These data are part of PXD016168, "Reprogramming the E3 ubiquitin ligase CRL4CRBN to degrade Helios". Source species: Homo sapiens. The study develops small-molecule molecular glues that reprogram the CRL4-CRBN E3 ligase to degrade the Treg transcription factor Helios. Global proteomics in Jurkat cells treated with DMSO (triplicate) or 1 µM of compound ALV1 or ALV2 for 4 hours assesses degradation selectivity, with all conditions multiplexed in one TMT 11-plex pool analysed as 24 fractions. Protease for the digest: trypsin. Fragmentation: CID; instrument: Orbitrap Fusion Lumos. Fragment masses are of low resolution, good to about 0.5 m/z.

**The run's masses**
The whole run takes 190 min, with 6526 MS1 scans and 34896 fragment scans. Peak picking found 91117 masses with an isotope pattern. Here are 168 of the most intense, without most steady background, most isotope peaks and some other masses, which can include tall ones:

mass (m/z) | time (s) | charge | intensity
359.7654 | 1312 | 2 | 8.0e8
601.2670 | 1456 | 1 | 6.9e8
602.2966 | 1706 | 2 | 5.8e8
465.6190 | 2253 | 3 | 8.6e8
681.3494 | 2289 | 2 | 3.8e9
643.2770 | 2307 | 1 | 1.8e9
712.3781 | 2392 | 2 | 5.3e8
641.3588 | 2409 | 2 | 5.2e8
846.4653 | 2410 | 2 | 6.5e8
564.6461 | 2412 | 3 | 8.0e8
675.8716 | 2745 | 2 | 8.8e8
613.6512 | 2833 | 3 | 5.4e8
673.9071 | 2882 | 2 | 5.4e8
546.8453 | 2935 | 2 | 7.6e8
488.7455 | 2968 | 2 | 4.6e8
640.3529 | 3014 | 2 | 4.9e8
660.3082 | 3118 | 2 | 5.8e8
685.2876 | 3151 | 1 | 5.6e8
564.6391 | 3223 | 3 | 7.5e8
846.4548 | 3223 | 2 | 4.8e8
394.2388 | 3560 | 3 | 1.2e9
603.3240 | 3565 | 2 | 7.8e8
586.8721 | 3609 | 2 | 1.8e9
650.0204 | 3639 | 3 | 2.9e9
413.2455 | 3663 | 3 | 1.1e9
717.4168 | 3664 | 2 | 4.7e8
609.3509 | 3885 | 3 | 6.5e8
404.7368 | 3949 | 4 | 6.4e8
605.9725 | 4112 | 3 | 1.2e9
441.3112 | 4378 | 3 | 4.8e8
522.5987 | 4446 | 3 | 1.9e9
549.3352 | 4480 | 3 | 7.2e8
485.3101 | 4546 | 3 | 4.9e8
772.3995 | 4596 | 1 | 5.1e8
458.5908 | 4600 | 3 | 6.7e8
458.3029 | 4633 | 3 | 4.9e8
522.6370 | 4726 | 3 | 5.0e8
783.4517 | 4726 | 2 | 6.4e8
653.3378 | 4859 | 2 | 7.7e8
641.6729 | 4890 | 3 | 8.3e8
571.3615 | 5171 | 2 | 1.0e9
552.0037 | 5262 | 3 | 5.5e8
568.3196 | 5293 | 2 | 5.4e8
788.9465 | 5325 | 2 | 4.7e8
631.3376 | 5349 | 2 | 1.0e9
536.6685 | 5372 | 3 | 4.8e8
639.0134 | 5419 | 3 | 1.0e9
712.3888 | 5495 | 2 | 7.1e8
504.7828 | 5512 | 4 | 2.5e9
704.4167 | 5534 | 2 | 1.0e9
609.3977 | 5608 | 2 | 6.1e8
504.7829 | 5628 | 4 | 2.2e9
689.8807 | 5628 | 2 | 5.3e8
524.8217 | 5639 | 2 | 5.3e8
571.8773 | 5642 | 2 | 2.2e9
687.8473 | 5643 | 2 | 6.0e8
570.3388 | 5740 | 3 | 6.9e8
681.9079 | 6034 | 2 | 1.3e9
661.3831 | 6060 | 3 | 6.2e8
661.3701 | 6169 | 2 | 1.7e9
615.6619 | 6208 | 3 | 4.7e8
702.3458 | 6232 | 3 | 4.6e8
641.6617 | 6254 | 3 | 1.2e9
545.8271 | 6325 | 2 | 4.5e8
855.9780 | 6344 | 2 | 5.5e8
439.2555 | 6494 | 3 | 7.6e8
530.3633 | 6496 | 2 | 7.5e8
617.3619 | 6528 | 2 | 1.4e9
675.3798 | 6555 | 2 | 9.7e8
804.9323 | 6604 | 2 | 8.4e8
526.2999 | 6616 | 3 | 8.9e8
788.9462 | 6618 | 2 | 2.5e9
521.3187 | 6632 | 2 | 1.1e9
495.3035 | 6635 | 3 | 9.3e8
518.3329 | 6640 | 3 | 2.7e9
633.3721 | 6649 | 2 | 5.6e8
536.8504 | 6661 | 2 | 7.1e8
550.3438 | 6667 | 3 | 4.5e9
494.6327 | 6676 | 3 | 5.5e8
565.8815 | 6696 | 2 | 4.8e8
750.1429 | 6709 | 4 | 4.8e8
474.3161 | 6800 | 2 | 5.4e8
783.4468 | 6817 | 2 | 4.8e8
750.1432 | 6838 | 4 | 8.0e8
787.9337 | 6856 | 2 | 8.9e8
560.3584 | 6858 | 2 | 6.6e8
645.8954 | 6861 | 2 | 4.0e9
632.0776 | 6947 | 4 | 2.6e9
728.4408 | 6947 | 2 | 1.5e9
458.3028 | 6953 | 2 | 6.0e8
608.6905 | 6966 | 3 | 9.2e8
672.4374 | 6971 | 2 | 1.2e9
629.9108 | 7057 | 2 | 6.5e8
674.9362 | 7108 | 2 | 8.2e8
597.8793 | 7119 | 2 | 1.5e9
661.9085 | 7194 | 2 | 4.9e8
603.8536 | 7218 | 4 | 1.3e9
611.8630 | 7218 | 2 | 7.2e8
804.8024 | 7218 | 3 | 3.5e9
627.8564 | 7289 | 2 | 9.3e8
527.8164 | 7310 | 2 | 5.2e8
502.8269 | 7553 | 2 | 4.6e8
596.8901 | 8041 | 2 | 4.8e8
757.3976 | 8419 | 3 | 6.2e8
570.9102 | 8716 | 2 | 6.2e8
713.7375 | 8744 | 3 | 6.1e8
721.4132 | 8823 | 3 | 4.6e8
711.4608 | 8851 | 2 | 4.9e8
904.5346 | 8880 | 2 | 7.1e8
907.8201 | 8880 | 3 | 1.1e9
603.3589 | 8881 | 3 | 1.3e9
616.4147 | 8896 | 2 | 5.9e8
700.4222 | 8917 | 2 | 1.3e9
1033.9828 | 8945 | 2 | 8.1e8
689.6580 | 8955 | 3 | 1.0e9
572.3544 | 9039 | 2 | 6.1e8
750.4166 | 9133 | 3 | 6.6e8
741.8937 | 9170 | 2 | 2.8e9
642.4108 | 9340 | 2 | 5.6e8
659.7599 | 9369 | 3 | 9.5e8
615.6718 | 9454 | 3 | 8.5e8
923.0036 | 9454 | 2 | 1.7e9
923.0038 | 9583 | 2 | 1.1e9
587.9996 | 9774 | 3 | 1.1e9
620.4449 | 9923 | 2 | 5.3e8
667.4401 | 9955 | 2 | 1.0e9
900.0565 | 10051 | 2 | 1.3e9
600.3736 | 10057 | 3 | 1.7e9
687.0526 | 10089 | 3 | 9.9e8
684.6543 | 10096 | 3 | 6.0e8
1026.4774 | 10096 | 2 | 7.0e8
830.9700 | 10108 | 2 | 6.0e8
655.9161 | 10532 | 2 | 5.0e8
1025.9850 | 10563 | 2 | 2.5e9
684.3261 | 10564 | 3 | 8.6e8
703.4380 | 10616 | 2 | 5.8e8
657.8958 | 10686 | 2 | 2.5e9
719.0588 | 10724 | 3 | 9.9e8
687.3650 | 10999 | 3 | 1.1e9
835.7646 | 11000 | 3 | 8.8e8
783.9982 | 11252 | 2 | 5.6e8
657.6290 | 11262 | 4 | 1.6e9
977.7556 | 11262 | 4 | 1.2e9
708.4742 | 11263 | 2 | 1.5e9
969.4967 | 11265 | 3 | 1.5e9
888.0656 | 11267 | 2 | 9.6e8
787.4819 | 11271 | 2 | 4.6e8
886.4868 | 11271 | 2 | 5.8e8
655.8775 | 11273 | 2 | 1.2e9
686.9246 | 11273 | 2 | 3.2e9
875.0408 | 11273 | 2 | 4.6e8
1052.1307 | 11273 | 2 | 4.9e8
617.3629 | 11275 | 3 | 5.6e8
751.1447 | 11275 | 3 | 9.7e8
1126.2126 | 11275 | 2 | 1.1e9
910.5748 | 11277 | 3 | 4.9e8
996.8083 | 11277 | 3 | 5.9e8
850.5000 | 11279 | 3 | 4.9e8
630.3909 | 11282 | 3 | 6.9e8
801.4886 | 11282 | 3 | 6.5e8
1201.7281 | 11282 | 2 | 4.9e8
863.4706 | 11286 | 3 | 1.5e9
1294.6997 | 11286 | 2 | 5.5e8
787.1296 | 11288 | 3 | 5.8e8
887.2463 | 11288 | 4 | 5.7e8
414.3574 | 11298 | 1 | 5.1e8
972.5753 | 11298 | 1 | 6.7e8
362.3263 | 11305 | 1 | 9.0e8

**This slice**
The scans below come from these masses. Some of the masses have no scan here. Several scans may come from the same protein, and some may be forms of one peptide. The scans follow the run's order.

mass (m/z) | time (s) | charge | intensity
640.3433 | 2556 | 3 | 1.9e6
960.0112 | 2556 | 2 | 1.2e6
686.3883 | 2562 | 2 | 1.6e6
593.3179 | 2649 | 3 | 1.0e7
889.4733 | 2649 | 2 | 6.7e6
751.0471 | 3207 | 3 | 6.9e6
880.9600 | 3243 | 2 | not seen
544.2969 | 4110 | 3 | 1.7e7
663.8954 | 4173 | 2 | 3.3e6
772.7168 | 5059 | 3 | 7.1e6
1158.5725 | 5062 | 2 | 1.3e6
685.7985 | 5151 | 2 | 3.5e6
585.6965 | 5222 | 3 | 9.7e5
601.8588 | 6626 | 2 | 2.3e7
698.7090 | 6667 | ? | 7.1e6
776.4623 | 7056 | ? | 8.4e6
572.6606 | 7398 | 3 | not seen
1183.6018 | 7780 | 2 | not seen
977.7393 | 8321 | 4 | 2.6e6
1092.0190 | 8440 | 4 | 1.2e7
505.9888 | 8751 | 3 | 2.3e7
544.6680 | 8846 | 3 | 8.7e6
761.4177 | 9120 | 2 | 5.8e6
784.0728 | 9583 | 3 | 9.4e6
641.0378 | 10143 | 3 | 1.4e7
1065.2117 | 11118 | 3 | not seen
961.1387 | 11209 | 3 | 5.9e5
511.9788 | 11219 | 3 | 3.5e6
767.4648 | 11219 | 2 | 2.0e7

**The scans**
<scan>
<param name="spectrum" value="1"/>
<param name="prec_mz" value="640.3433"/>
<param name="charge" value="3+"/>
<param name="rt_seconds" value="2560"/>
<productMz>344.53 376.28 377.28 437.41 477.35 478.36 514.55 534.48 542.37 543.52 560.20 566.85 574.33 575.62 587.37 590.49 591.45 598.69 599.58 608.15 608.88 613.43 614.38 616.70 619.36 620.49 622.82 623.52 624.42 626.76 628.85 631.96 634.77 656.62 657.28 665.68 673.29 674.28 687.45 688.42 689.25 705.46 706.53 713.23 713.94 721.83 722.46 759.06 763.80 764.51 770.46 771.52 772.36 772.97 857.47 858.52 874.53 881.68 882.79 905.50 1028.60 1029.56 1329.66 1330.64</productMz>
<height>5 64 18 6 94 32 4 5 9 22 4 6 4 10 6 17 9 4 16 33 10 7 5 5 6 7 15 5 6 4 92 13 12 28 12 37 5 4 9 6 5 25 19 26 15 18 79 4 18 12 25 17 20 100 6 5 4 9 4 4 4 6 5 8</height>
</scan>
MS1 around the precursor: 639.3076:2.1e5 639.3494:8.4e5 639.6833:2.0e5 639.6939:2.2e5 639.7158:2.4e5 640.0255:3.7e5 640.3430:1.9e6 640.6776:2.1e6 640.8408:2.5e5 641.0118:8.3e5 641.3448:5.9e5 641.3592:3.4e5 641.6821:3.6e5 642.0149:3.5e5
Ranked matches: {"(+229.16)-PGGTVESGNGEDLTK(+229.16)": "confident"}
From: Lariat debranching enzyme (DBR1, Q9UK59)
Labelled peaks: [(376.28, "y1"), (377.28, "y1 isotope"), (477.35, "y2"), (478.36, "y2 isotope"), (534.48, "b10-H2O^2+"), (542.37, "b4"), (543.52, "b10^2+"), (575.62, "y9^2+"), (590.49, "y3"), (608.15, "b11^2+"), (613.43, "a5"), (656.62, "b12-H2O^2+"), (665.68, "b12^2+"), (687.45, "y4-H2O"), (705.46, "y4"), (721.83, "b13^2+"), (770.46, "b6"), (772.36, "b14^2+"), (857.47, "b7"), (874.53, "y6-NH3"), (1028.60, "b9"), (1329.66, "b12")]

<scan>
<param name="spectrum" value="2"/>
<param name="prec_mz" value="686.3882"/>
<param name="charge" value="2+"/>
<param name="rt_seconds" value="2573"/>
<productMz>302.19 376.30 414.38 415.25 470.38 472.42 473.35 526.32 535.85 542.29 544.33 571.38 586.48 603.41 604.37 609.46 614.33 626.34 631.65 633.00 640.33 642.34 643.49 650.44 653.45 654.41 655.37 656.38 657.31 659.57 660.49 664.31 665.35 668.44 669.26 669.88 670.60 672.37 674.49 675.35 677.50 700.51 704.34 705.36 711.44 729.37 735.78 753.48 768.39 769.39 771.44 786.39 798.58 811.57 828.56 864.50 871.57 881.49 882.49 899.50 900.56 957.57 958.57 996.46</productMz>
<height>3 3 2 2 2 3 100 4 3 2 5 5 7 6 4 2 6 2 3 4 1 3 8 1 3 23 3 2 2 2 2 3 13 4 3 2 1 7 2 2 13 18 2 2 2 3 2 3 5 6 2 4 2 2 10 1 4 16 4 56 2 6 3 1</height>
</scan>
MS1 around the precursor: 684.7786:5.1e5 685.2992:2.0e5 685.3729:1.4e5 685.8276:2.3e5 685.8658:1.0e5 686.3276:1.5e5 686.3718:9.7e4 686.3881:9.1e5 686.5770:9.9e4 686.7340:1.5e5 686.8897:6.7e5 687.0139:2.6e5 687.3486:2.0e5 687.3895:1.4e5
Ranked matches: {"TEALEQGGLPK(+229.16)": "confident"}
From: Cyclin-dependent kinase 7 (CDK7, P50613)
Labelled peaks: [(302.19, "b3"), (376.30, "y1"), (473.35, "y2"), (526.32, "b5-H2O"), (535.85, "y8^2+"), (544.33, "b5"), (571.38, "y9^2+"), (586.48, "y3"), (643.49, "y4"), (654.41, "b6-H2O"), (672.37, "b6"), (677.50, "precursor-H2O^2+"), (700.51, "y5"), (729.37, "b7"), (768.39, "b8-H2O"), (769.39, "b8-NH3"), (786.39, "b8"), (811.57, "y6-NH3"), (828.56, "y6"), (881.49, "b9-H2O"), (899.50, "b9"), (900.56, "b9 isotope"), (957.57, "y7"), (958.57, "y7 isotope")]

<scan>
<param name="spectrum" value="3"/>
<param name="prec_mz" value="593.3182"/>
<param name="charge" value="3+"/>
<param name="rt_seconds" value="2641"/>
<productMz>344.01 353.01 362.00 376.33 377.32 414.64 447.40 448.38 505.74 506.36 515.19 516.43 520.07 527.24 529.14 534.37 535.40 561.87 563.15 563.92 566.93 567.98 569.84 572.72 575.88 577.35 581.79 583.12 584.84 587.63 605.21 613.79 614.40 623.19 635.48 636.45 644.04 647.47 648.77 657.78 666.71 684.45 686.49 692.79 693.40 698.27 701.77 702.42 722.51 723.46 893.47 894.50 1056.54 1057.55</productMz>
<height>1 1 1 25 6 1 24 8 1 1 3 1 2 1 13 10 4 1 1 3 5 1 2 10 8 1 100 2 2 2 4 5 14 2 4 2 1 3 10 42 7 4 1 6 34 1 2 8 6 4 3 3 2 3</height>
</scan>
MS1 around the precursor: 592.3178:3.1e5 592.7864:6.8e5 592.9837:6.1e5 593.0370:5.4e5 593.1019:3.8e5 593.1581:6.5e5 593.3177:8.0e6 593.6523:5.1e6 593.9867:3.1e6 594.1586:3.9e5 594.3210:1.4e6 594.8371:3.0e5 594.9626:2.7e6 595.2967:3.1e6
Ranked matches: {"(+229.16)-YTVENGYSTSAK(+229.16)": "confident"}
From: DNA polymerase delta catalytic subunit (POLD1, P28340)
Labelled peaks: [(376.33, "y1"), (377.32, "y1 isotope"), (447.40, "y2"), (448.38, "y2 isotope"), (529.14, "y8^2+ or b7^2+"), (534.37, "y3"), (535.40, "y3 isotope"), (572.72, "b8^2+"), (635.48, "y4"), (636.45, "y4 isotope"), (657.78, "b10-H2O^2+"), (684.45, "y11-H2O^2+"), (693.40, "y11^2+"), (893.47, "b6")]

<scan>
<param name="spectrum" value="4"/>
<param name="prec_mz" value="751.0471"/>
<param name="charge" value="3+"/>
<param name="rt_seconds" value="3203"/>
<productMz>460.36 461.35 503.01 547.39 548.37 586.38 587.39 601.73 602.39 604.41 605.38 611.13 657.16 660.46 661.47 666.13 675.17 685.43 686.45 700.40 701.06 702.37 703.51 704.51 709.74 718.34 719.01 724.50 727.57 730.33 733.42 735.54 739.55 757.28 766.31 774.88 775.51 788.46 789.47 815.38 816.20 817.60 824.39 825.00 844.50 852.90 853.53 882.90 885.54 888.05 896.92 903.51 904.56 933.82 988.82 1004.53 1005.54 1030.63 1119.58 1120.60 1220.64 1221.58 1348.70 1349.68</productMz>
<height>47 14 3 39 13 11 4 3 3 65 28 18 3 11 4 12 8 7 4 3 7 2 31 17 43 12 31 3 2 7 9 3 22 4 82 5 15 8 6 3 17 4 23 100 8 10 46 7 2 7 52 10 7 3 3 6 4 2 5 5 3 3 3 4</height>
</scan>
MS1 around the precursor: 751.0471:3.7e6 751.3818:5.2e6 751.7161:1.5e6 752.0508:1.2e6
Ranked matches: {"(+229.16)-SETIQDTDTQSLVGSPSTR": "confident"}
From: Rho guanine nucleotide exchange factor 12 (ARHGEF12, Q9NZN5)
Labelled peaks: [(460.36, "y4"), (461.35, "y4 isotope"), (547.39, "y5 or b3"), (586.38, "y6-H2O"), (604.41, "y6"), (605.38, "y6 isotope"), (611.13, "b9^2+"), (660.46, "b4"), (661.47, "b4 isotope"), (666.13, "b10-H2O^2+ or y13-H2O^2+"), (675.17, "y13^2+ or b10^2+"), (685.43, "y7-H2O"), (703.51, "y7"), (704.51, "y7 isotope"), (709.74, "b11-H2O^2+"), (718.34, "b11^2+"), (766.31, "b12-H2O^2+"), (788.46, "b5"), (824.39, "b13^2+"), (852.90, "y16^2+ or b14^2+"), (896.92, "b15^2+"), (1004.53, "b7"), (1005.54, "b7 isotope"), (1119.58, "b8"), (1220.64, "b9")]

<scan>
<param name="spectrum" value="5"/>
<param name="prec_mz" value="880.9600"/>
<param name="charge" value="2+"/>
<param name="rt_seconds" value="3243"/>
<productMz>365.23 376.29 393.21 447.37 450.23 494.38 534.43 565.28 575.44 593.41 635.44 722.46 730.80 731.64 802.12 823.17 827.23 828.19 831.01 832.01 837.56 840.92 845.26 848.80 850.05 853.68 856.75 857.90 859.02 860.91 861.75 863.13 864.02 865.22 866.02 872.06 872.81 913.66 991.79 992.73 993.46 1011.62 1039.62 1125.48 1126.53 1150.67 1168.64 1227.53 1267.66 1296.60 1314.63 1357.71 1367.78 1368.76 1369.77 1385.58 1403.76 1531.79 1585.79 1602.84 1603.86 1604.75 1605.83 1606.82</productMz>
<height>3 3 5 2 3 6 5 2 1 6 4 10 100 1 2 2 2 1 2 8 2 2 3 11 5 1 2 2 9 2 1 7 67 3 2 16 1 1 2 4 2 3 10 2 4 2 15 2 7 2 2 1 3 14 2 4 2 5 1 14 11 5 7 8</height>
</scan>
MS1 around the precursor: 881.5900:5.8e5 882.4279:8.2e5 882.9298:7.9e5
Against scan 3, the neutral mass is about 17.03 Da lighter. Recurring here: that scan's y1, y2, y3 and y4.
Ranked matches: {"(+229.16)-YTVEN(-17.03)GYSTSAK(+229.16)": "leaning"}
From: DNA polymerase delta catalytic subunit (POLD1, P28340), if the peptide is right
Labelled peaks: [(365.23, "a1"), (376.29, "y1"), (393.21, "b1"), (447.37, "y2"), (494.38, "b2"), (534.43, "y3"), (565.28, "a3"), (575.44, "b3-H2O"), (593.41, "b3"), (635.44, "y4"), (722.46, "b4 or y5"), (872.06, "precursor-H2O^2+"), (1011.62, "a7"), (1039.62, "y8"), (1126.53, "b8"), (1150.67, "y9-H2O"), (1168.64, "y9"), (1227.53, "b9"), (1267.66, "y10"), (1296.60, "b10-H2O"), (1314.63, "b10"), (1367.78, "b11-H2O"), (1368.76, "y11"), (1369.77, "y11 isotope"), (1385.58, "b11")]

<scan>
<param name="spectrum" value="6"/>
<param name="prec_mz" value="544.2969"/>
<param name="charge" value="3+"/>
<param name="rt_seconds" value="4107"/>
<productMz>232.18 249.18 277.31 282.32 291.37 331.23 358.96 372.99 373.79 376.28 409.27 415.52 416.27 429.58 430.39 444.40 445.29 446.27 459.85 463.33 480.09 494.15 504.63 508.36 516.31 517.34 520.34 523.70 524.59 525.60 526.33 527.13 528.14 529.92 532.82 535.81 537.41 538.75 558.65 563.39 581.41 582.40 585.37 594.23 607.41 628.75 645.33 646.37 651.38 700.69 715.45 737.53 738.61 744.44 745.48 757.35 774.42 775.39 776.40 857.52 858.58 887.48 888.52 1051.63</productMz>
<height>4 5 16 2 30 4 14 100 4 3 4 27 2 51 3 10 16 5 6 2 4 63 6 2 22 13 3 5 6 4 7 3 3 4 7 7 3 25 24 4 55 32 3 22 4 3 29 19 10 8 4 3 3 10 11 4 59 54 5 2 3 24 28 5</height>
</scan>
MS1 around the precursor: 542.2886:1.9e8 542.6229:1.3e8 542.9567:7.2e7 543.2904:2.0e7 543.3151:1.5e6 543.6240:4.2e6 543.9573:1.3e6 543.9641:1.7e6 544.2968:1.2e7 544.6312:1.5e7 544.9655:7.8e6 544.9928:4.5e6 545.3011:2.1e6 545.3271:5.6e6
Ranked matches: {"(+229.16)-LTHYIEEANVGR": "confident"}
From: DDB1- and CUL4-associated factor 10 (DCAF10, Q5QP82)
Labelled peaks: [(232.18, "y2"), (291.37, "b3^2+"), (331.23, "y3"), (372.99, "b4^2+"), (416.27, "a2"), (429.58, "b5^2+"), (444.40, "y8^2+ or b2"), (445.29, "y4"), (446.27, "y4 isotope"), (494.15, "b6^2+"), (516.31, "y5"), (558.65, "b7^2+"), (563.39, "b3-H2O"), (581.41, "b3"), (594.23, "y10^2+ or b8^2+"), (645.33, "y6"), (744.44, "b4"), (757.35, "y7-NH3"), (774.42, "y7"), (857.52, "b5"), (887.48, "y8")]

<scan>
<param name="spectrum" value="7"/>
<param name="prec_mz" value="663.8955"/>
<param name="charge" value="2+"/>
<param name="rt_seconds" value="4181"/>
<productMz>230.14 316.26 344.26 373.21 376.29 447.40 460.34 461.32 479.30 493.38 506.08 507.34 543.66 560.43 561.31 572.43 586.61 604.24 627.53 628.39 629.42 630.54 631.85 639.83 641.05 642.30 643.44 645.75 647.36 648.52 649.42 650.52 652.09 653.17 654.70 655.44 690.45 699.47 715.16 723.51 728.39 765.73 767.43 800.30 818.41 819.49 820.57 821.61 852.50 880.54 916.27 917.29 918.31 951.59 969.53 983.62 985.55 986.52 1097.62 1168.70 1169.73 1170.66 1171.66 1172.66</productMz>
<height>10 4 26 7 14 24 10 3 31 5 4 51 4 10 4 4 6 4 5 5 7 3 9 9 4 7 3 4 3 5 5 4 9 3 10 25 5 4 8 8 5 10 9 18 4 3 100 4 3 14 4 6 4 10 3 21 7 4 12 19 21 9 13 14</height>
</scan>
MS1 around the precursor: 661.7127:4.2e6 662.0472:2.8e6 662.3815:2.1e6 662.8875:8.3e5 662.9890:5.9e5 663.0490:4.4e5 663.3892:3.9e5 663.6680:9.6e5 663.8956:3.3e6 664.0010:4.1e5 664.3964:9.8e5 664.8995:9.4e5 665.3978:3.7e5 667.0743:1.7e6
Ranked matches: {"(+229.16)-NYPYIAK(+229.16)": "confident"}
From: SRR1-like protein (SRRD, Q9UH36)
Labelled peaks: [(316.26, "a1"), (344.26, "b1"), (376.29, "y1"), (447.40, "y2"), (479.30, "a2"), (507.34, "b2"), (560.43, "y3"), (561.31, "y3 isotope"), (604.24, "b3"), (654.70, "precursor-H2O^2+"), (723.51, "y4"), (767.43, "b4"), (820.57, "y5"), (821.61, "y5 isotope"), (852.50, "a5"), (880.54, "b5"), (951.59, "b6"), (983.62, "y6")]

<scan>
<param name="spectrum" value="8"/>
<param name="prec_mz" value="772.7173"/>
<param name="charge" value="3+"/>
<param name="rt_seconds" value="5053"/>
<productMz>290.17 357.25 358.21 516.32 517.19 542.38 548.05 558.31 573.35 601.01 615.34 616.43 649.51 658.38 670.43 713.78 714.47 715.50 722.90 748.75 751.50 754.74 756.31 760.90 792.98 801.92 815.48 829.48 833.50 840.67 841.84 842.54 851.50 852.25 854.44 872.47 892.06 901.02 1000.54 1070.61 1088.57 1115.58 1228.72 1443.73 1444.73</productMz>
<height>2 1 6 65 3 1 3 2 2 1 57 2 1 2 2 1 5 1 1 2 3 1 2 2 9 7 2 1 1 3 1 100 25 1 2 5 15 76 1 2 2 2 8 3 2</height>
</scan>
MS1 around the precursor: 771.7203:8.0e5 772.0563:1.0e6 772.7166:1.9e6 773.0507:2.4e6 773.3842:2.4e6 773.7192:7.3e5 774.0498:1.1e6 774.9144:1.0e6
Ranked matches: {"(+229.16)-QPSGAGLC(+57.02)DISEGTVVPEDR": "confident"}
From: Syntaxin-binding protein 5 (STXBP5, Q5T5C0)
Labelled peaks: [(358.21, "b1"), (516.32, "y4"), (517.19, "y4 isotope"), (542.38, "b3"), (615.34, "y5"), (616.43, "y5 isotope"), (670.43, "b5"), (714.47, "y6"), (715.50, "y6 isotope"), (751.50, "b13^2+"), (792.98, "b14-H2O^2+"), (801.92, "b14^2+"), (815.48, "y7"), (840.67, "b7"), (841.84, "b7 isotope"), (842.54, "b15-H2O^2+"), (851.50, "b15^2+"), (872.47, "y8"), (892.06, "b16-H2O^2+"), (901.02, "b16^2+"), (1000.54, "b8"), (1088.57, "y10"), (1115.58, "b9"), (1228.72, "b10")]

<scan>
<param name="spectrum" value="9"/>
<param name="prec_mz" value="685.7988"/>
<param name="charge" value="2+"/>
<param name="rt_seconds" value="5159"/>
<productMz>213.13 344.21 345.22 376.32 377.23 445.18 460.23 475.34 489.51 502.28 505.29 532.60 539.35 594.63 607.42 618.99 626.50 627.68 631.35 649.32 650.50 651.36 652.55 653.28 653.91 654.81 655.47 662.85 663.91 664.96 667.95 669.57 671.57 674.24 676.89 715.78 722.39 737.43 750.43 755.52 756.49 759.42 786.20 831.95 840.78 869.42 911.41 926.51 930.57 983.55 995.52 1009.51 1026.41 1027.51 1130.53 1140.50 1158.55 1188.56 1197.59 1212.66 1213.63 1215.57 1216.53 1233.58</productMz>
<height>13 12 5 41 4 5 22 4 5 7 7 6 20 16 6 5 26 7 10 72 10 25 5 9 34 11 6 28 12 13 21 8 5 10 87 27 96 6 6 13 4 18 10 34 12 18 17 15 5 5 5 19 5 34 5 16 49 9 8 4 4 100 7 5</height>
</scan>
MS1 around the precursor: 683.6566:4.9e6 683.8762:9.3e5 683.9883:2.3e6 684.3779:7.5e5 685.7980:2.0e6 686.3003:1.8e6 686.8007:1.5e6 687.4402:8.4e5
Ranked matches: {"(+229.16)-DDFDFGTMGH": "confident"}
From: NAD(P) transhydrogenase, mitochondrial (NNT, Q13423)
Labelled peaks: [(213.13, "y2"), (344.21, "y3"), (345.22, "b1"), (445.18, "y4"), (460.23, "b2"), (502.28, "y5"), (607.42, "b3"), (631.35, "y6-H2O"), (649.32, "y6"), (650.50, "y6 isotope"), (676.89, "precursor-H2O^2+"), (722.39, "b4"), (869.42, "b5"), (911.41, "y8"), (926.51, "b6"), (1009.51, "b7-H2O"), (1026.41, "y9"), (1027.51, "b7"), (1130.53, "a8"), (1140.50, "b8-H2O"), (1158.55, "b8"), (1197.59, "b9-H2O"), (1215.57, "b9"), (1216.53, "b9 isotope")]

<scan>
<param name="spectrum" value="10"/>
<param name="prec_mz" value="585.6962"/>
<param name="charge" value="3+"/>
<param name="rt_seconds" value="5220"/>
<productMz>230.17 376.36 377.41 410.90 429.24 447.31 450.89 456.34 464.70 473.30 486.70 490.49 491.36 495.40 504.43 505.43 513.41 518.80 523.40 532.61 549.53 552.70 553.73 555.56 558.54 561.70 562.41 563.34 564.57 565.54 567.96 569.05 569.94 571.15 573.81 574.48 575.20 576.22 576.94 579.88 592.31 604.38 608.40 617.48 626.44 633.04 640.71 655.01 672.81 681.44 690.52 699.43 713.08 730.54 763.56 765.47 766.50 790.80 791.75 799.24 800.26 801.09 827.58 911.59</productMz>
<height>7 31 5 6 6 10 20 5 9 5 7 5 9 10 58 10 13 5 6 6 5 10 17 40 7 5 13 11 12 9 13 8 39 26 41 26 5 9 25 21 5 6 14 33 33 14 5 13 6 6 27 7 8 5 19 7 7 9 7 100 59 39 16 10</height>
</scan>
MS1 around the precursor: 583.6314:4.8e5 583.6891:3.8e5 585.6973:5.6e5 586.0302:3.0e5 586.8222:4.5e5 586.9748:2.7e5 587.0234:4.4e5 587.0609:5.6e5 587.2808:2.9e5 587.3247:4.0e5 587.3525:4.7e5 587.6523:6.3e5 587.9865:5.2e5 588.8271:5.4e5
Ranked matches: {"(+229.16)-TLRPC(+57.02)APILGAK(+229.16)": "confident"}
From: DNA polymerase delta catalytic subunit (POLD1, P28340)
Labelled peaks: [(376.36, "y1"), (377.41, "y1 isotope"), (447.31, "y2"), (464.70, "b6^2+"), (504.43, "y3"), (505.43, "y3 isotope"), (513.41, "b7^2+"), (569.94, "b8^2+"), (579.88, "precursor-H2O^3+"), (617.48, "y4"), (626.44, "b9^2+"), (655.01, "b10^2+"), (690.52, "b11^2+"), (713.08, "y11^2+"), (730.54, "y5"), (827.58, "y6")]

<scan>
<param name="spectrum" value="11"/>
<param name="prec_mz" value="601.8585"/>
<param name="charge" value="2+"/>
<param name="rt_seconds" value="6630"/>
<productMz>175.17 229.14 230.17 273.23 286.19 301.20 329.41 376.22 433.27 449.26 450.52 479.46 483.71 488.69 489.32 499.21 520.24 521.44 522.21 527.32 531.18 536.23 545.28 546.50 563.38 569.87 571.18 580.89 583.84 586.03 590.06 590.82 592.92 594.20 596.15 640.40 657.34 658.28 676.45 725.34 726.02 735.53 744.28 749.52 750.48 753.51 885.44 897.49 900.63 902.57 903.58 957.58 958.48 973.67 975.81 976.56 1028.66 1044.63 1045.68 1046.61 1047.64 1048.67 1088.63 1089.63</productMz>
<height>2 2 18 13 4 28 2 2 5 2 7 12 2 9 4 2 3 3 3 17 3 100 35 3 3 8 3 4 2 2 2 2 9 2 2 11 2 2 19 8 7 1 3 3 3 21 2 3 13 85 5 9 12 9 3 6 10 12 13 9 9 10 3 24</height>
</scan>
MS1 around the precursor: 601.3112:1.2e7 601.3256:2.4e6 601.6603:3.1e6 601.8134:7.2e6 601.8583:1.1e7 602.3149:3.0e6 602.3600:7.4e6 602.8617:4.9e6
Ranked matches: {"(+229.16)-APELLFGAR": "confident"}
From: Cyclin-dependent kinase 7 (CDK7, P50613)
Labelled peaks: [(175.17, "y1"), (273.23, "a1"), (286.19, "y3-NH3"), (301.20, "b1"), (433.27, "y4-NH3"), (527.32, "b3"), (563.38, "y5"), (592.92, "precursor-H2O^2+"), (640.40, "b4"), (676.45, "y6"), (735.53, "b5-H2O"), (753.51, "b5"), (900.63, "b6"), (902.57, "y8"), (903.58, "y8 isotope"), (957.58, "b7"), (1028.66, "b8")]

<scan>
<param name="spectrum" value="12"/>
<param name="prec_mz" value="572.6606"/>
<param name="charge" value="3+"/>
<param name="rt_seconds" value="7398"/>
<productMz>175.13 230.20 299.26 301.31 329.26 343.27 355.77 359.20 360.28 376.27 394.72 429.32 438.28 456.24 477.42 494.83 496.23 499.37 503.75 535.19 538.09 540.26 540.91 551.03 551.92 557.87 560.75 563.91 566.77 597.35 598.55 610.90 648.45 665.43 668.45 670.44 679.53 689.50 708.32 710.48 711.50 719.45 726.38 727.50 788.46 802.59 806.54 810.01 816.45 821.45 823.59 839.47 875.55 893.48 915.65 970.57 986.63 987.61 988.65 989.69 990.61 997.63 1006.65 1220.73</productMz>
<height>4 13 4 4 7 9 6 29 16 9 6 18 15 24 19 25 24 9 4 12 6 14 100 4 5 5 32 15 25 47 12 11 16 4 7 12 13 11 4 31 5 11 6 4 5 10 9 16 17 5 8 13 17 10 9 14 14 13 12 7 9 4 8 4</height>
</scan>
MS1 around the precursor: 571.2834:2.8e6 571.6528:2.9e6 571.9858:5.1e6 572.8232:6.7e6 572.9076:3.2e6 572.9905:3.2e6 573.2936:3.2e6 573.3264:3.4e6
Ranked matches: {"(+229.16)-AFSIASSLLTHPSR": "confident"}
From: NADPH-dependent diflavin oxidoreductase 1 (NDOR1, Q9UHB4)
Labelled peaks: [(175.13, "y1"), (299.26, "y5^2+"), (301.31, "b1"), (355.77, "y6^2+"), (359.20, "y3"), (438.28, "b7-H2O^2+"), (456.24, "y8^2+"), (494.83, "b8-H2O^2+"), (496.23, "y4"), (499.37, "y9^2+"), (503.75, "b8^2+"), (535.19, "y10^2+ or b3"), (560.75, "b9^2+"), (566.77, "precursor-H2O^3+"), (597.35, "y5"), (610.90, "b10^2+"), (648.45, "b4"), (670.44, "b11-H2O^2+"), (679.53, "b11^2+"), (708.32, "y13^2+"), (710.48, "y6"), (711.50, "y6 isotope"), (719.45, "b5"), (788.46, "b6-H2O"), (806.54, "b6"), (823.59, "y7"), (875.55, "b7-H2O"), (893.48, "b7"), (997.63, "y9"), (1006.65, "b8"), (1220.73, "b10")]

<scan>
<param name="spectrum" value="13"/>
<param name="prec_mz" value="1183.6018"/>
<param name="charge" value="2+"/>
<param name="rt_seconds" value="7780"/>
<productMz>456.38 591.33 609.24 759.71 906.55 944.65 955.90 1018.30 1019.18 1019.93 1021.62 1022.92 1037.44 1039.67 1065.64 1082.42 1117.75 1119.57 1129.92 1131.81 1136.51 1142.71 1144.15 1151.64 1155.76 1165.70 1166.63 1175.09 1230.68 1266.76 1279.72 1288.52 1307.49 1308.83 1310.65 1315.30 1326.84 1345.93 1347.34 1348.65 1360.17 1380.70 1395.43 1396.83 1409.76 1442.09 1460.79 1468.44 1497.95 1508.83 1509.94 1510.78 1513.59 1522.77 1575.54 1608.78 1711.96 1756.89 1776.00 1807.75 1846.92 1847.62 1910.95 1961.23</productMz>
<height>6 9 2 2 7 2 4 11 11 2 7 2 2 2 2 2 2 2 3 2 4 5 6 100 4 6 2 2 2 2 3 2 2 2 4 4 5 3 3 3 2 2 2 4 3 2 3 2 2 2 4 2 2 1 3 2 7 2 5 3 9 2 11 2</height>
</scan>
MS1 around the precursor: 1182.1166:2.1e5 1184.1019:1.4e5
Ranked matches: {"(+229.16)-ILPGSM(+15.99)IVSSDDTVDSTIDR": "confident"}
From: Lariat debranching enzyme (DBR1, Q9UK59)
Labelled peaks: [(456.38, "b2"), (591.33, "y5"), (906.55, "y8"), (1021.62, "y9"), (1136.51, "y10"), (1310.65, "y12"), (1345.93, "b11"), (1409.76, "y13"), (1460.79, "b12"), (1756.89, "y16"), (1776.00, "b15"), (1910.95, "y18")]

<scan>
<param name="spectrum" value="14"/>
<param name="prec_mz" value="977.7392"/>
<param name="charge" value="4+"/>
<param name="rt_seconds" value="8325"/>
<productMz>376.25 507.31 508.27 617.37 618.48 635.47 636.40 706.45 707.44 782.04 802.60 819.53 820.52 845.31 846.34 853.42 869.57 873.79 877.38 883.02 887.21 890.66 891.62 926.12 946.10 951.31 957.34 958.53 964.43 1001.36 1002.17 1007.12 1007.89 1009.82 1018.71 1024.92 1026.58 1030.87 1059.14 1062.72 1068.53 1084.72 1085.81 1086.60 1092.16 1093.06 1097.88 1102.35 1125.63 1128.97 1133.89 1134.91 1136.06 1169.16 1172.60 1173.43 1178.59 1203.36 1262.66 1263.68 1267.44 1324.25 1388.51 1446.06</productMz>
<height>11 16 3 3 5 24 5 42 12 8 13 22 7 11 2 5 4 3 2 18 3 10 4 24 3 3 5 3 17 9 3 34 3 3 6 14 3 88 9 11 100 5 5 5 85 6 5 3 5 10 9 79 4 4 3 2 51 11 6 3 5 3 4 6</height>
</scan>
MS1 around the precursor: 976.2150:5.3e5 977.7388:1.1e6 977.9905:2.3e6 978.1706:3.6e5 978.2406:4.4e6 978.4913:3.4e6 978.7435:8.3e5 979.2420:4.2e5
Ranked matches: {"(+229.16)-ASFFAASDENHRPLSAASNSDQLEDQALAQMK(+229.16)": "confident"}
From: Signal-induced proliferation-associated 1-like protein 1 (SIPA1L1, O43166)
Labelled peaks: [(376.25, "y1"), (507.31, "y2"), (508.27, "y2 isotope"), (617.37, "y3-H2O"), (618.48, "y3-NH3"), (635.47, "y3"), (636.40, "y3 isotope"), (706.45, "y4"), (707.44, "y4 isotope"), (782.04, "b12^2+"), (802.60, "y5-NH3 or b21^3+"), (819.53, "y5"), (820.52, "y5 isotope"), (845.31, "b22^3+"), (853.42, "y13^2+"), (883.02, "b23^3+"), (887.21, "b14^2+"), (890.66, "y6"), (891.62, "y6 isotope"), (926.12, "b24^3+"), (964.43, "b25^3+"), (1007.12, "b26^3+"), (1018.71, "y7"), (1026.58, "b8"), (1030.87, "b27^3+"), (1068.53, "y18^2+ or b28^3+"), (1092.16, "b29^3+"), (1102.35, "b19^2+"), (1133.89, "y8"), (1134.91, "b30^3+"), (1178.59, "b31^3+"), (1203.36, "b21^2+ or y31^3+"), (1262.66, "y9"), (1263.68, "y9 isotope")]

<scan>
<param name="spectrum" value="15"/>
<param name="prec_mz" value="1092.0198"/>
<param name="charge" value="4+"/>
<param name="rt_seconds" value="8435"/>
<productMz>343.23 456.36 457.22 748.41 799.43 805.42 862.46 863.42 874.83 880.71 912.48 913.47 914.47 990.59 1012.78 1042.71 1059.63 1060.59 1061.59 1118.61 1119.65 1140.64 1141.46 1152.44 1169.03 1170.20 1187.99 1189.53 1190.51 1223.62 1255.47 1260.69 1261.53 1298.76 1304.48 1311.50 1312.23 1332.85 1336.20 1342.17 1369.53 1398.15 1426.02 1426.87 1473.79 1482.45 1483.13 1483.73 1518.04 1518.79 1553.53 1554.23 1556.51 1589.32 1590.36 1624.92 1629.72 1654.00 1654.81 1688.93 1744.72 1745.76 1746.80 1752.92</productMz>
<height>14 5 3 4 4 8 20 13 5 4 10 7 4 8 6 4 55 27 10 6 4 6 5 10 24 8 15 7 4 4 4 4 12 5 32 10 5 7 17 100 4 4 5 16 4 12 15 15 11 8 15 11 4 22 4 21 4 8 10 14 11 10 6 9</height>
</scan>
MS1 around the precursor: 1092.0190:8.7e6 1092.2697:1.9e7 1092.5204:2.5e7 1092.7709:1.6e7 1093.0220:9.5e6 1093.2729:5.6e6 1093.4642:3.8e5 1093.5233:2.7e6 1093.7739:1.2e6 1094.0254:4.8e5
Ranked matches: {"(+229.16)-EPLDDLFPNDEDDPGQGIQQQHSSAAAAAQQGGYEIPAR": "confident"}
From: Kinesin light chain 1 (KLC1, Q07866)
Labelled peaks: [(343.23, "y3"), (748.41, "y6"), (799.43, "b5"), (805.42, "y7"), (862.46, "y8"), (863.42, "y8 isotope"), (912.48, "b6"), (913.47, "b6 isotope"), (990.59, "y9"), (1059.63, "b7"), (1060.59, "b7 isotope"), (1118.61, "y10"), (1119.65, "y10 isotope"), (1189.53, "y11"), (1190.51, "y11 isotope"), (1260.69, "y12"), (1311.50, "y26^2+"), (1473.79, "y15"), (1482.45, "b25^2+"), (1518.04, "b26^2+"), (1553.53, "b27^2+"), (1629.72, "b12"), (1654.00, "y32^2+"), (1744.72, "b13"), (1745.76, "b13 isotope")]

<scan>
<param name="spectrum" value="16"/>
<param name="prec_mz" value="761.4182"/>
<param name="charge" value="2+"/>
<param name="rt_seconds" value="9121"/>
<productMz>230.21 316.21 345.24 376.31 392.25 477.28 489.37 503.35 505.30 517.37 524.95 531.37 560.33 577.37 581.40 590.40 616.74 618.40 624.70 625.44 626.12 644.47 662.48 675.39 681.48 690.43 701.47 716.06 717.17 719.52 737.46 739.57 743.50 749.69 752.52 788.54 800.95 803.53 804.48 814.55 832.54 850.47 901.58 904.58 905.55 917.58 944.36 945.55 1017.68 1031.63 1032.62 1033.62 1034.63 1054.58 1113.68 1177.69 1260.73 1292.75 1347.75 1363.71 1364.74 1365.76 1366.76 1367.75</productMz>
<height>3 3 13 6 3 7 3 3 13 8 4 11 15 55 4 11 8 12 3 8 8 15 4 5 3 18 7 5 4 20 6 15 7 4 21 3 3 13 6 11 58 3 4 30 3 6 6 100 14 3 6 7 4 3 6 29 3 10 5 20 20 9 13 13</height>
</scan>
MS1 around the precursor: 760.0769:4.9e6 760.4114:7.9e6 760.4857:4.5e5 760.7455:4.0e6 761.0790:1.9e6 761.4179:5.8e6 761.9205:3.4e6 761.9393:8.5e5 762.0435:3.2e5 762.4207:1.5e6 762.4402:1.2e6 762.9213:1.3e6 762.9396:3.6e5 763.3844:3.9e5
Ranked matches: {"(+229.16)-DC(+57.02)LTLIPAFSR": "confident"}
From: NADPH-dependent diflavin oxidoreductase 1 (NDOR1, Q9UHB4)
Labelled peaks: [(345.24, "b1"), (392.25, "y3-NH3"), (477.28, "a2"), (505.30, "b2"), (560.33, "y5-NH3"), (577.37, "y5"), (590.40, "a3"), (618.40, "b3"), (690.43, "y6"), (701.47, "b4-H2O"), (719.52, "b4"), (752.52, "precursor-H2O^2+"), (803.53, "y7"), (814.55, "b5-H2O"), (832.54, "b5"), (904.58, "y8"), (905.55, "y8 isotope"), (917.58, "a6"), (945.55, "b6"), (1017.68, "y9"), (1113.68, "b8"), (1177.69, "y10"), (1260.73, "b9"), (1347.75, "b10")]

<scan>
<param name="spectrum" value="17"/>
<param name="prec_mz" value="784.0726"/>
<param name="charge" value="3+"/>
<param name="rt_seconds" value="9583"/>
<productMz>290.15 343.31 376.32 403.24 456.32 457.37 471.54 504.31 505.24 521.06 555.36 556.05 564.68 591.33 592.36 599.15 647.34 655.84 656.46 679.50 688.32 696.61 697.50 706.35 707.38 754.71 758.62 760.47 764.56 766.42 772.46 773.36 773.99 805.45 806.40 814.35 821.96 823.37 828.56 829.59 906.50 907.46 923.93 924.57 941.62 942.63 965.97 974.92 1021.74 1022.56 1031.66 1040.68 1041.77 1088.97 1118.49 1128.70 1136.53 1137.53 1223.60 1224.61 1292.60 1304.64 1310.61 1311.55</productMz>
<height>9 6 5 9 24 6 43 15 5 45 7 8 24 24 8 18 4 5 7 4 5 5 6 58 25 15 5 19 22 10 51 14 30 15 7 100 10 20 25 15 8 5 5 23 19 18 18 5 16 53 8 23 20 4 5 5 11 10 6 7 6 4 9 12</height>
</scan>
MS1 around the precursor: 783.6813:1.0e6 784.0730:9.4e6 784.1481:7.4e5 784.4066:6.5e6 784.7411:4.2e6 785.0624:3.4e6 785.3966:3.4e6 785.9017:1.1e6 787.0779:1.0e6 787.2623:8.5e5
Against scan 13, this peptide measures about 15.99 Da lighter. Recurring here: that scan's b2, y5, y8, y10 and y12.
Ranked matches: {"(+229.16)-ILPGSMIVSSDDTVDSTIDR": "confident"}
From: Lariat debranching enzyme (DBR1, Q9UK59)
Labelled peaks: [(290.15, "y2"), (343.31, "b1"), (403.24, "y3"), (456.32, "b2"), (457.37, "b2 isotope"), (471.54, "b7^2+"), (504.31, "y4"), (505.24, "y4 isotope"), (521.06, "b8^2+"), (591.33, "y5"), (592.36, "y5 isotope"), (599.15, "b10-H2O^2+"), (655.84, "y12^2+"), (679.50, "b5-H2O"), (688.32, "y6-H2O"), (697.50, "b5"), (706.35, "y6"), (707.38, "y6 isotope"), (764.56, "b13-H2O^2+"), (805.45, "y7"), (806.40, "y7 isotope"), (814.35, "b14-H2O^2+"), (823.37, "b14^2+"), (828.56, "b6"), (829.59, "b6 isotope"), (906.50, "y8"), (907.46, "y8 isotope"), (923.93, "b16^2+"), (941.62, "b7"), (1040.68, "b8"), (1118.49, "y10-H2O"), (1136.53, "y10"), (1137.53, "y10 isotope"), (1223.60, "y11"), (1292.60, "y12-H2O"), (1310.61, "y12")]

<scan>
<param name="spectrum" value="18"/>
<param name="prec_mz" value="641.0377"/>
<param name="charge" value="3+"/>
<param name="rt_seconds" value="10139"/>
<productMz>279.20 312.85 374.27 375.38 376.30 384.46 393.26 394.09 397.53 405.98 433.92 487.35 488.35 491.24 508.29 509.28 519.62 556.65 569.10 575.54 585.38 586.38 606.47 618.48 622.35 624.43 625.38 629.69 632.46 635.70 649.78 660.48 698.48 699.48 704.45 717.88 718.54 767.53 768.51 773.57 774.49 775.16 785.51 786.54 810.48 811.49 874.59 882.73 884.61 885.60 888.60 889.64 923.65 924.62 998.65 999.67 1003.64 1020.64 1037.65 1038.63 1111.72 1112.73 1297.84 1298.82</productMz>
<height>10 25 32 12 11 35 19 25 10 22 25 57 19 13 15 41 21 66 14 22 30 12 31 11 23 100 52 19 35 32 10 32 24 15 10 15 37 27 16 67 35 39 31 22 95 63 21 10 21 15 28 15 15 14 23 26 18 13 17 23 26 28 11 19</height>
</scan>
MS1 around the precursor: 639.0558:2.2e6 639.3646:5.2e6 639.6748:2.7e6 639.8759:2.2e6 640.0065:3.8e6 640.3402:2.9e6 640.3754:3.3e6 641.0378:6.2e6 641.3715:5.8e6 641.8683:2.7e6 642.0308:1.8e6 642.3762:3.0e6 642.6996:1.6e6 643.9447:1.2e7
Ranked matches: {"(+229.16)-LNQLSVNLWHLAQR": "confident"}
From: VPS35 endosomal protein-sorting factor-like (VPS35L, Q7Z3J2)
Labelled peaks: [(312.85, "y5^2+"), (374.27, "y3"), (405.98, "y6^2+"), (487.35, "y4"), (488.35, "y4 isotope"), (519.62, "y8^2+"), (556.65, "b8^2+"), (569.10, "y9^2+"), (585.38, "b3"), (586.38, "b3 isotope"), (606.47, "y5-H2O"), (624.43, "y5"), (625.38, "y5 isotope"), (698.48, "b4"), (717.88, "b10^2+"), (767.53, "b5-H2O"), (785.51, "b5"), (810.48, "y6"), (811.49, "y6 isotope"), (884.61, "b6"), (885.60, "b6 isotope"), (923.65, "y7"), (998.65, "b7"), (1037.65, "y8"), (1111.72, "b8"), (1297.84, "b9")]

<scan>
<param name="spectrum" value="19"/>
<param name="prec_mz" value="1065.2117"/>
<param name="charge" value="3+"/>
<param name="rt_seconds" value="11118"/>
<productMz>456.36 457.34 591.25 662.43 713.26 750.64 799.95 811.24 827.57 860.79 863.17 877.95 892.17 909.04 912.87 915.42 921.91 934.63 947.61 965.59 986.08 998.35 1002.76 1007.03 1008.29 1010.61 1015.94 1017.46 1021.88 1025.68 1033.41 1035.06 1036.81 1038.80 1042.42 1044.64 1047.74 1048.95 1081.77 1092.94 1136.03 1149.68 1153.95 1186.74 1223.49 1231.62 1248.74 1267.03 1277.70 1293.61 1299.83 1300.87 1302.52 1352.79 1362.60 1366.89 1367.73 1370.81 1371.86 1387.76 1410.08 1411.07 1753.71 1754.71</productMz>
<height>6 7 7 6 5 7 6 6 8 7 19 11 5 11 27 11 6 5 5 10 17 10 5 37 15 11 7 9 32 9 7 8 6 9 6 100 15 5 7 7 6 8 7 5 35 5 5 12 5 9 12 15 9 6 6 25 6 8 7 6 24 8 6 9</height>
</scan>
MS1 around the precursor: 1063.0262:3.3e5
Ranked matches: {"(+229.16)-QSLDSHDNVEVEAAVFAAANFSAQSK(+229.16)": "fairly confident"}
From: Integrator complex subunit 7 (INTS7, Q9NVH2)
Labelled peaks: [(591.25, "y3"), (662.43, "y4"), (827.57, "b13^2+"), (863.17, "b14^2+"), (912.87, "b15^2+"), (986.08, "b16^2+"), (1010.61, "y7"), (1021.88, "b17^2+"), (1025.68, "y18-H2O^2+"), (1081.77, "y8"), (1223.49, "y10 or b21^2+"), (1267.03, "b22^2+"), (1293.61, "b23-NH3^2+ or b23-H2O^2+"), (1302.52, "b23^2+"), (1352.79, "y11-H2O"), (1370.81, "y11"), (1371.86, "y11 isotope")]

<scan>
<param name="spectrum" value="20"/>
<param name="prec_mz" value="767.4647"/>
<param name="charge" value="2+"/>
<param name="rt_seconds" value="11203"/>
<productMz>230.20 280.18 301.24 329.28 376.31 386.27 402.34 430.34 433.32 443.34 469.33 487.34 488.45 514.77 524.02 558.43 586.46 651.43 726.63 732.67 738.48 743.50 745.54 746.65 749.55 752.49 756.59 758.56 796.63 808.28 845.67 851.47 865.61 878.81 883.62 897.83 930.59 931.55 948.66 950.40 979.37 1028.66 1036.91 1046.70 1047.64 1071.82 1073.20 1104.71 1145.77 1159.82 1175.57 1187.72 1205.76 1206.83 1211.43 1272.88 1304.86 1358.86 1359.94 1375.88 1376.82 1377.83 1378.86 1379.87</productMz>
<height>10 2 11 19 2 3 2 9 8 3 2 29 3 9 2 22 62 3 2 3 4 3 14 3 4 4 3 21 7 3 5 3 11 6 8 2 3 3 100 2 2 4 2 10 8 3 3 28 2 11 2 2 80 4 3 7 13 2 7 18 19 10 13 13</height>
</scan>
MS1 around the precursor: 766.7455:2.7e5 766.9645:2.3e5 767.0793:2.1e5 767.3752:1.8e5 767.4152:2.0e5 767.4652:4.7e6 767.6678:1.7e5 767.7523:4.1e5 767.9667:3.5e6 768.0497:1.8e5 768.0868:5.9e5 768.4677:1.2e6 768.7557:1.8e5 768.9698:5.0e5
Ranked matches: {"(+229.16)-VTGVPLSYLLSR": "confident"}
From: DNA polymerase delta catalytic subunit (POLD1, P28340)
Labelled peaks: [(301.24, "a1"), (329.28, "b1"), (402.34, "a2"), (430.34, "b2"), (469.33, "b3-H2O"), (487.34, "b3"), (558.43, "a4"), (586.46, "b4"), (651.43, "y5"), (738.48, "y6"), (758.56, "precursor-H2O^2+"), (796.63, "b6"), (851.47, "y7"), (865.61, "b7-H2O"), (883.62, "b7"), (930.59, "y8-H2O"), (931.55, "y8-NH3"), (948.66, "y8"), (1028.66, "b8-H2O"), (1046.70, "b8"), (1104.71, "y10"), (1159.82, "b9"), (1187.72, "y11-H2O"), (1205.76, "y11"), (1206.83, "y11 isotope"), (1272.88, "b10"), (1359.94, "b11")]

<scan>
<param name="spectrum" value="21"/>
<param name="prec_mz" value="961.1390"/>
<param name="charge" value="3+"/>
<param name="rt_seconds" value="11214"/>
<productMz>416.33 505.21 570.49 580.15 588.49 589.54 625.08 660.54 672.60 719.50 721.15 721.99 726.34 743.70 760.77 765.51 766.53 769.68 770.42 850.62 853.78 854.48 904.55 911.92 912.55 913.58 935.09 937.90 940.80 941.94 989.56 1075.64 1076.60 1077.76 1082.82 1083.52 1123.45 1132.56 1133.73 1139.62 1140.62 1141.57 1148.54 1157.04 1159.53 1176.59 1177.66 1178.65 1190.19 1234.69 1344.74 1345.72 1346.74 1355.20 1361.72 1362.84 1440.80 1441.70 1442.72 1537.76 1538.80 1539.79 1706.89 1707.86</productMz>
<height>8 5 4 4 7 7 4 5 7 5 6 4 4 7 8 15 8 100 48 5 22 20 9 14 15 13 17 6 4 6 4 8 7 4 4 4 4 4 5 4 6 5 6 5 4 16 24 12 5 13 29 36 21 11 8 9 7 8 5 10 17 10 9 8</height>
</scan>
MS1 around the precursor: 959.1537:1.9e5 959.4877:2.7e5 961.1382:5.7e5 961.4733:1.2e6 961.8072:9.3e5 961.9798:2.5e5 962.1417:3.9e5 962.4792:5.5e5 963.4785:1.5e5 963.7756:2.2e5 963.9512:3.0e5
Ranked matches: {"(+229.16)-GFAPYFYTPAPPGFGPEHMGDLQR": "confident"}
From: DNA polymerase delta catalytic subunit (POLD1, P28340)
Labelled peaks: [(505.21, "b3"), (588.49, "y5"), (672.60, "y12^2+"), (719.50, "y6"), (721.15, "y13^2+"), (765.51, "b5"), (766.53, "b5 isotope"), (769.68, "y14^2+"), (853.78, "y16^2+"), (912.55, "b6"), (1075.64, "b7"), (1076.60, "b7 isotope"), (1139.62, "y10"), (1140.62, "y20^2+"), (1176.59, "b8"), (1344.74, "b10"), (1440.80, "y13"), (1441.70, "b11"), (1442.72, "b11 isotope"), (1537.76, "y14"), (1538.80, "b12"), (1539.79, "b12 isotope")]

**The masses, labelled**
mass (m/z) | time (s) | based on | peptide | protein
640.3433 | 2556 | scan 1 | (+229.16)-PGGTVESGNGEDLTK(+229.16) | DBR1
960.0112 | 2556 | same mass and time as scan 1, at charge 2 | (+229.16)-PGGTVESGNGEDLTK(+229.16) | DBR1
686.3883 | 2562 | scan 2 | TEALEQGGLPK(+229.16) | CDK7
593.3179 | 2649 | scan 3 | (+229.16)-YTVENGYSTSAK(+229.16) | POLD1
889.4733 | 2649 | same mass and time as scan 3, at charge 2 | (+229.16)-YTVENGYSTSAK(+229.16) | POLD1
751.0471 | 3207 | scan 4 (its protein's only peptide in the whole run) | (+229.16)-SETIQDTDTQSLVGSPSTR | ARHGEF12 (rests on one peptide)
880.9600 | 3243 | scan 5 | (+229.16)-YTVEN(-17.03)GYSTSAK(+229.16) (uncertain) | POLD1, if the peptide is right
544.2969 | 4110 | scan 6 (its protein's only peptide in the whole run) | (+229.16)-LTHYIEEANVGR | DCAF10 (rests on one peptide)
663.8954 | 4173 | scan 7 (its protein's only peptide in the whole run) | (+229.16)-NYPYIAK(+229.16) | SRRD (rests on one peptide)
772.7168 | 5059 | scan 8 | (+229.16)-QPSGAGLC(+57.02)DISEGTVVPEDR | STXBP5
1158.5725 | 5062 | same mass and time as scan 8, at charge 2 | (+229.16)-QPSGAGLC(+57.02)DISEGTVVPEDR | STXBP5
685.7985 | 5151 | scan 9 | (+229.16)-DDFDFGTMGH | NNT
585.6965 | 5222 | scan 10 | (+229.16)-TLRPC(+57.02)APILGAK(+229.16) | POLD1
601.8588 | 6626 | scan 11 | (+229.16)-APELLFGAR | CDK7
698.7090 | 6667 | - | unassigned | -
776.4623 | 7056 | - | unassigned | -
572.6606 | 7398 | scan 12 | (+229.16)-AFSIASSLLTHPSR | NDOR1
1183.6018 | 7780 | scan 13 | (+229.16)-ILPGSM(+15.99)IVSSDDTVDSTIDR | DBR1
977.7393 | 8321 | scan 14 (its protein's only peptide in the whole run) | (+229.16)-ASFFAASDENHRPLSAASNSDQLEDQALAQMK(+229.16) | SIPA1L1 (rests on one peptide)
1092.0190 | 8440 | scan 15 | (+229.16)-EPLDDLFPNDEDDPGQGIQQQHSSAAAAAQQGGYEIPAR | KLC1
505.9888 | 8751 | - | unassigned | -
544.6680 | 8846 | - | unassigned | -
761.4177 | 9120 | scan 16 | (+229.16)-DC(+57.02)LTLIPAFSR | NDOR1
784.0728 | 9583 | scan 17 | (+229.16)-ILPGSMIVSSDDTVDSTIDR | DBR1
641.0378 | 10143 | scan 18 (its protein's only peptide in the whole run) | (+229.16)-LNQLSVNLWHLAQR | VPS35L (rests on one peptide)
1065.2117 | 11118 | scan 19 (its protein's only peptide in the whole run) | (+229.16)-QSLDSHDNVEVEAAVFAAANFSAQSK(+229.16) | INTS7 (rests on one peptide)
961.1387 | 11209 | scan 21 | (+229.16)-GFAPYFYTPAPPGFGPEHMGDLQR | POLD1
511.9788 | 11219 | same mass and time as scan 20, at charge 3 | (+229.16)-VTGVPLSYLLSR | POLD1
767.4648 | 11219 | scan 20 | (+229.16)-VTGVPLSYLLSR | POLD1

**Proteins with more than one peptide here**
- Scans 1, 13 and 17: 2 peptides of Lariat debranching enzyme (DBR1, Q9UK59). These scans cover residues 470-489 and 493-507 of its 544 residues.
- Scans 2 and 11: 2 peptides of Cyclin-dependent kinase 7 (CDK7, P50613). These scans cover residues 180-188 and 332-342 of its 346 residues.
- Scans 3, 10, 20 and 21: 4 peptides of DNA polymerase delta catalytic subunit (POLD1, P28340). These scans cover residues 143-166, 356-367, 538-549 and 739-750 of its 1107 residues. Scan 5 may belong here too.
- Scans 12 and 16: 2 peptides of NADPH-dependent diflavin oxidoreductase 1 (NDOR1, Q9UHB4). These scans cover residues 383-396 and 506-516 of its 597 residues.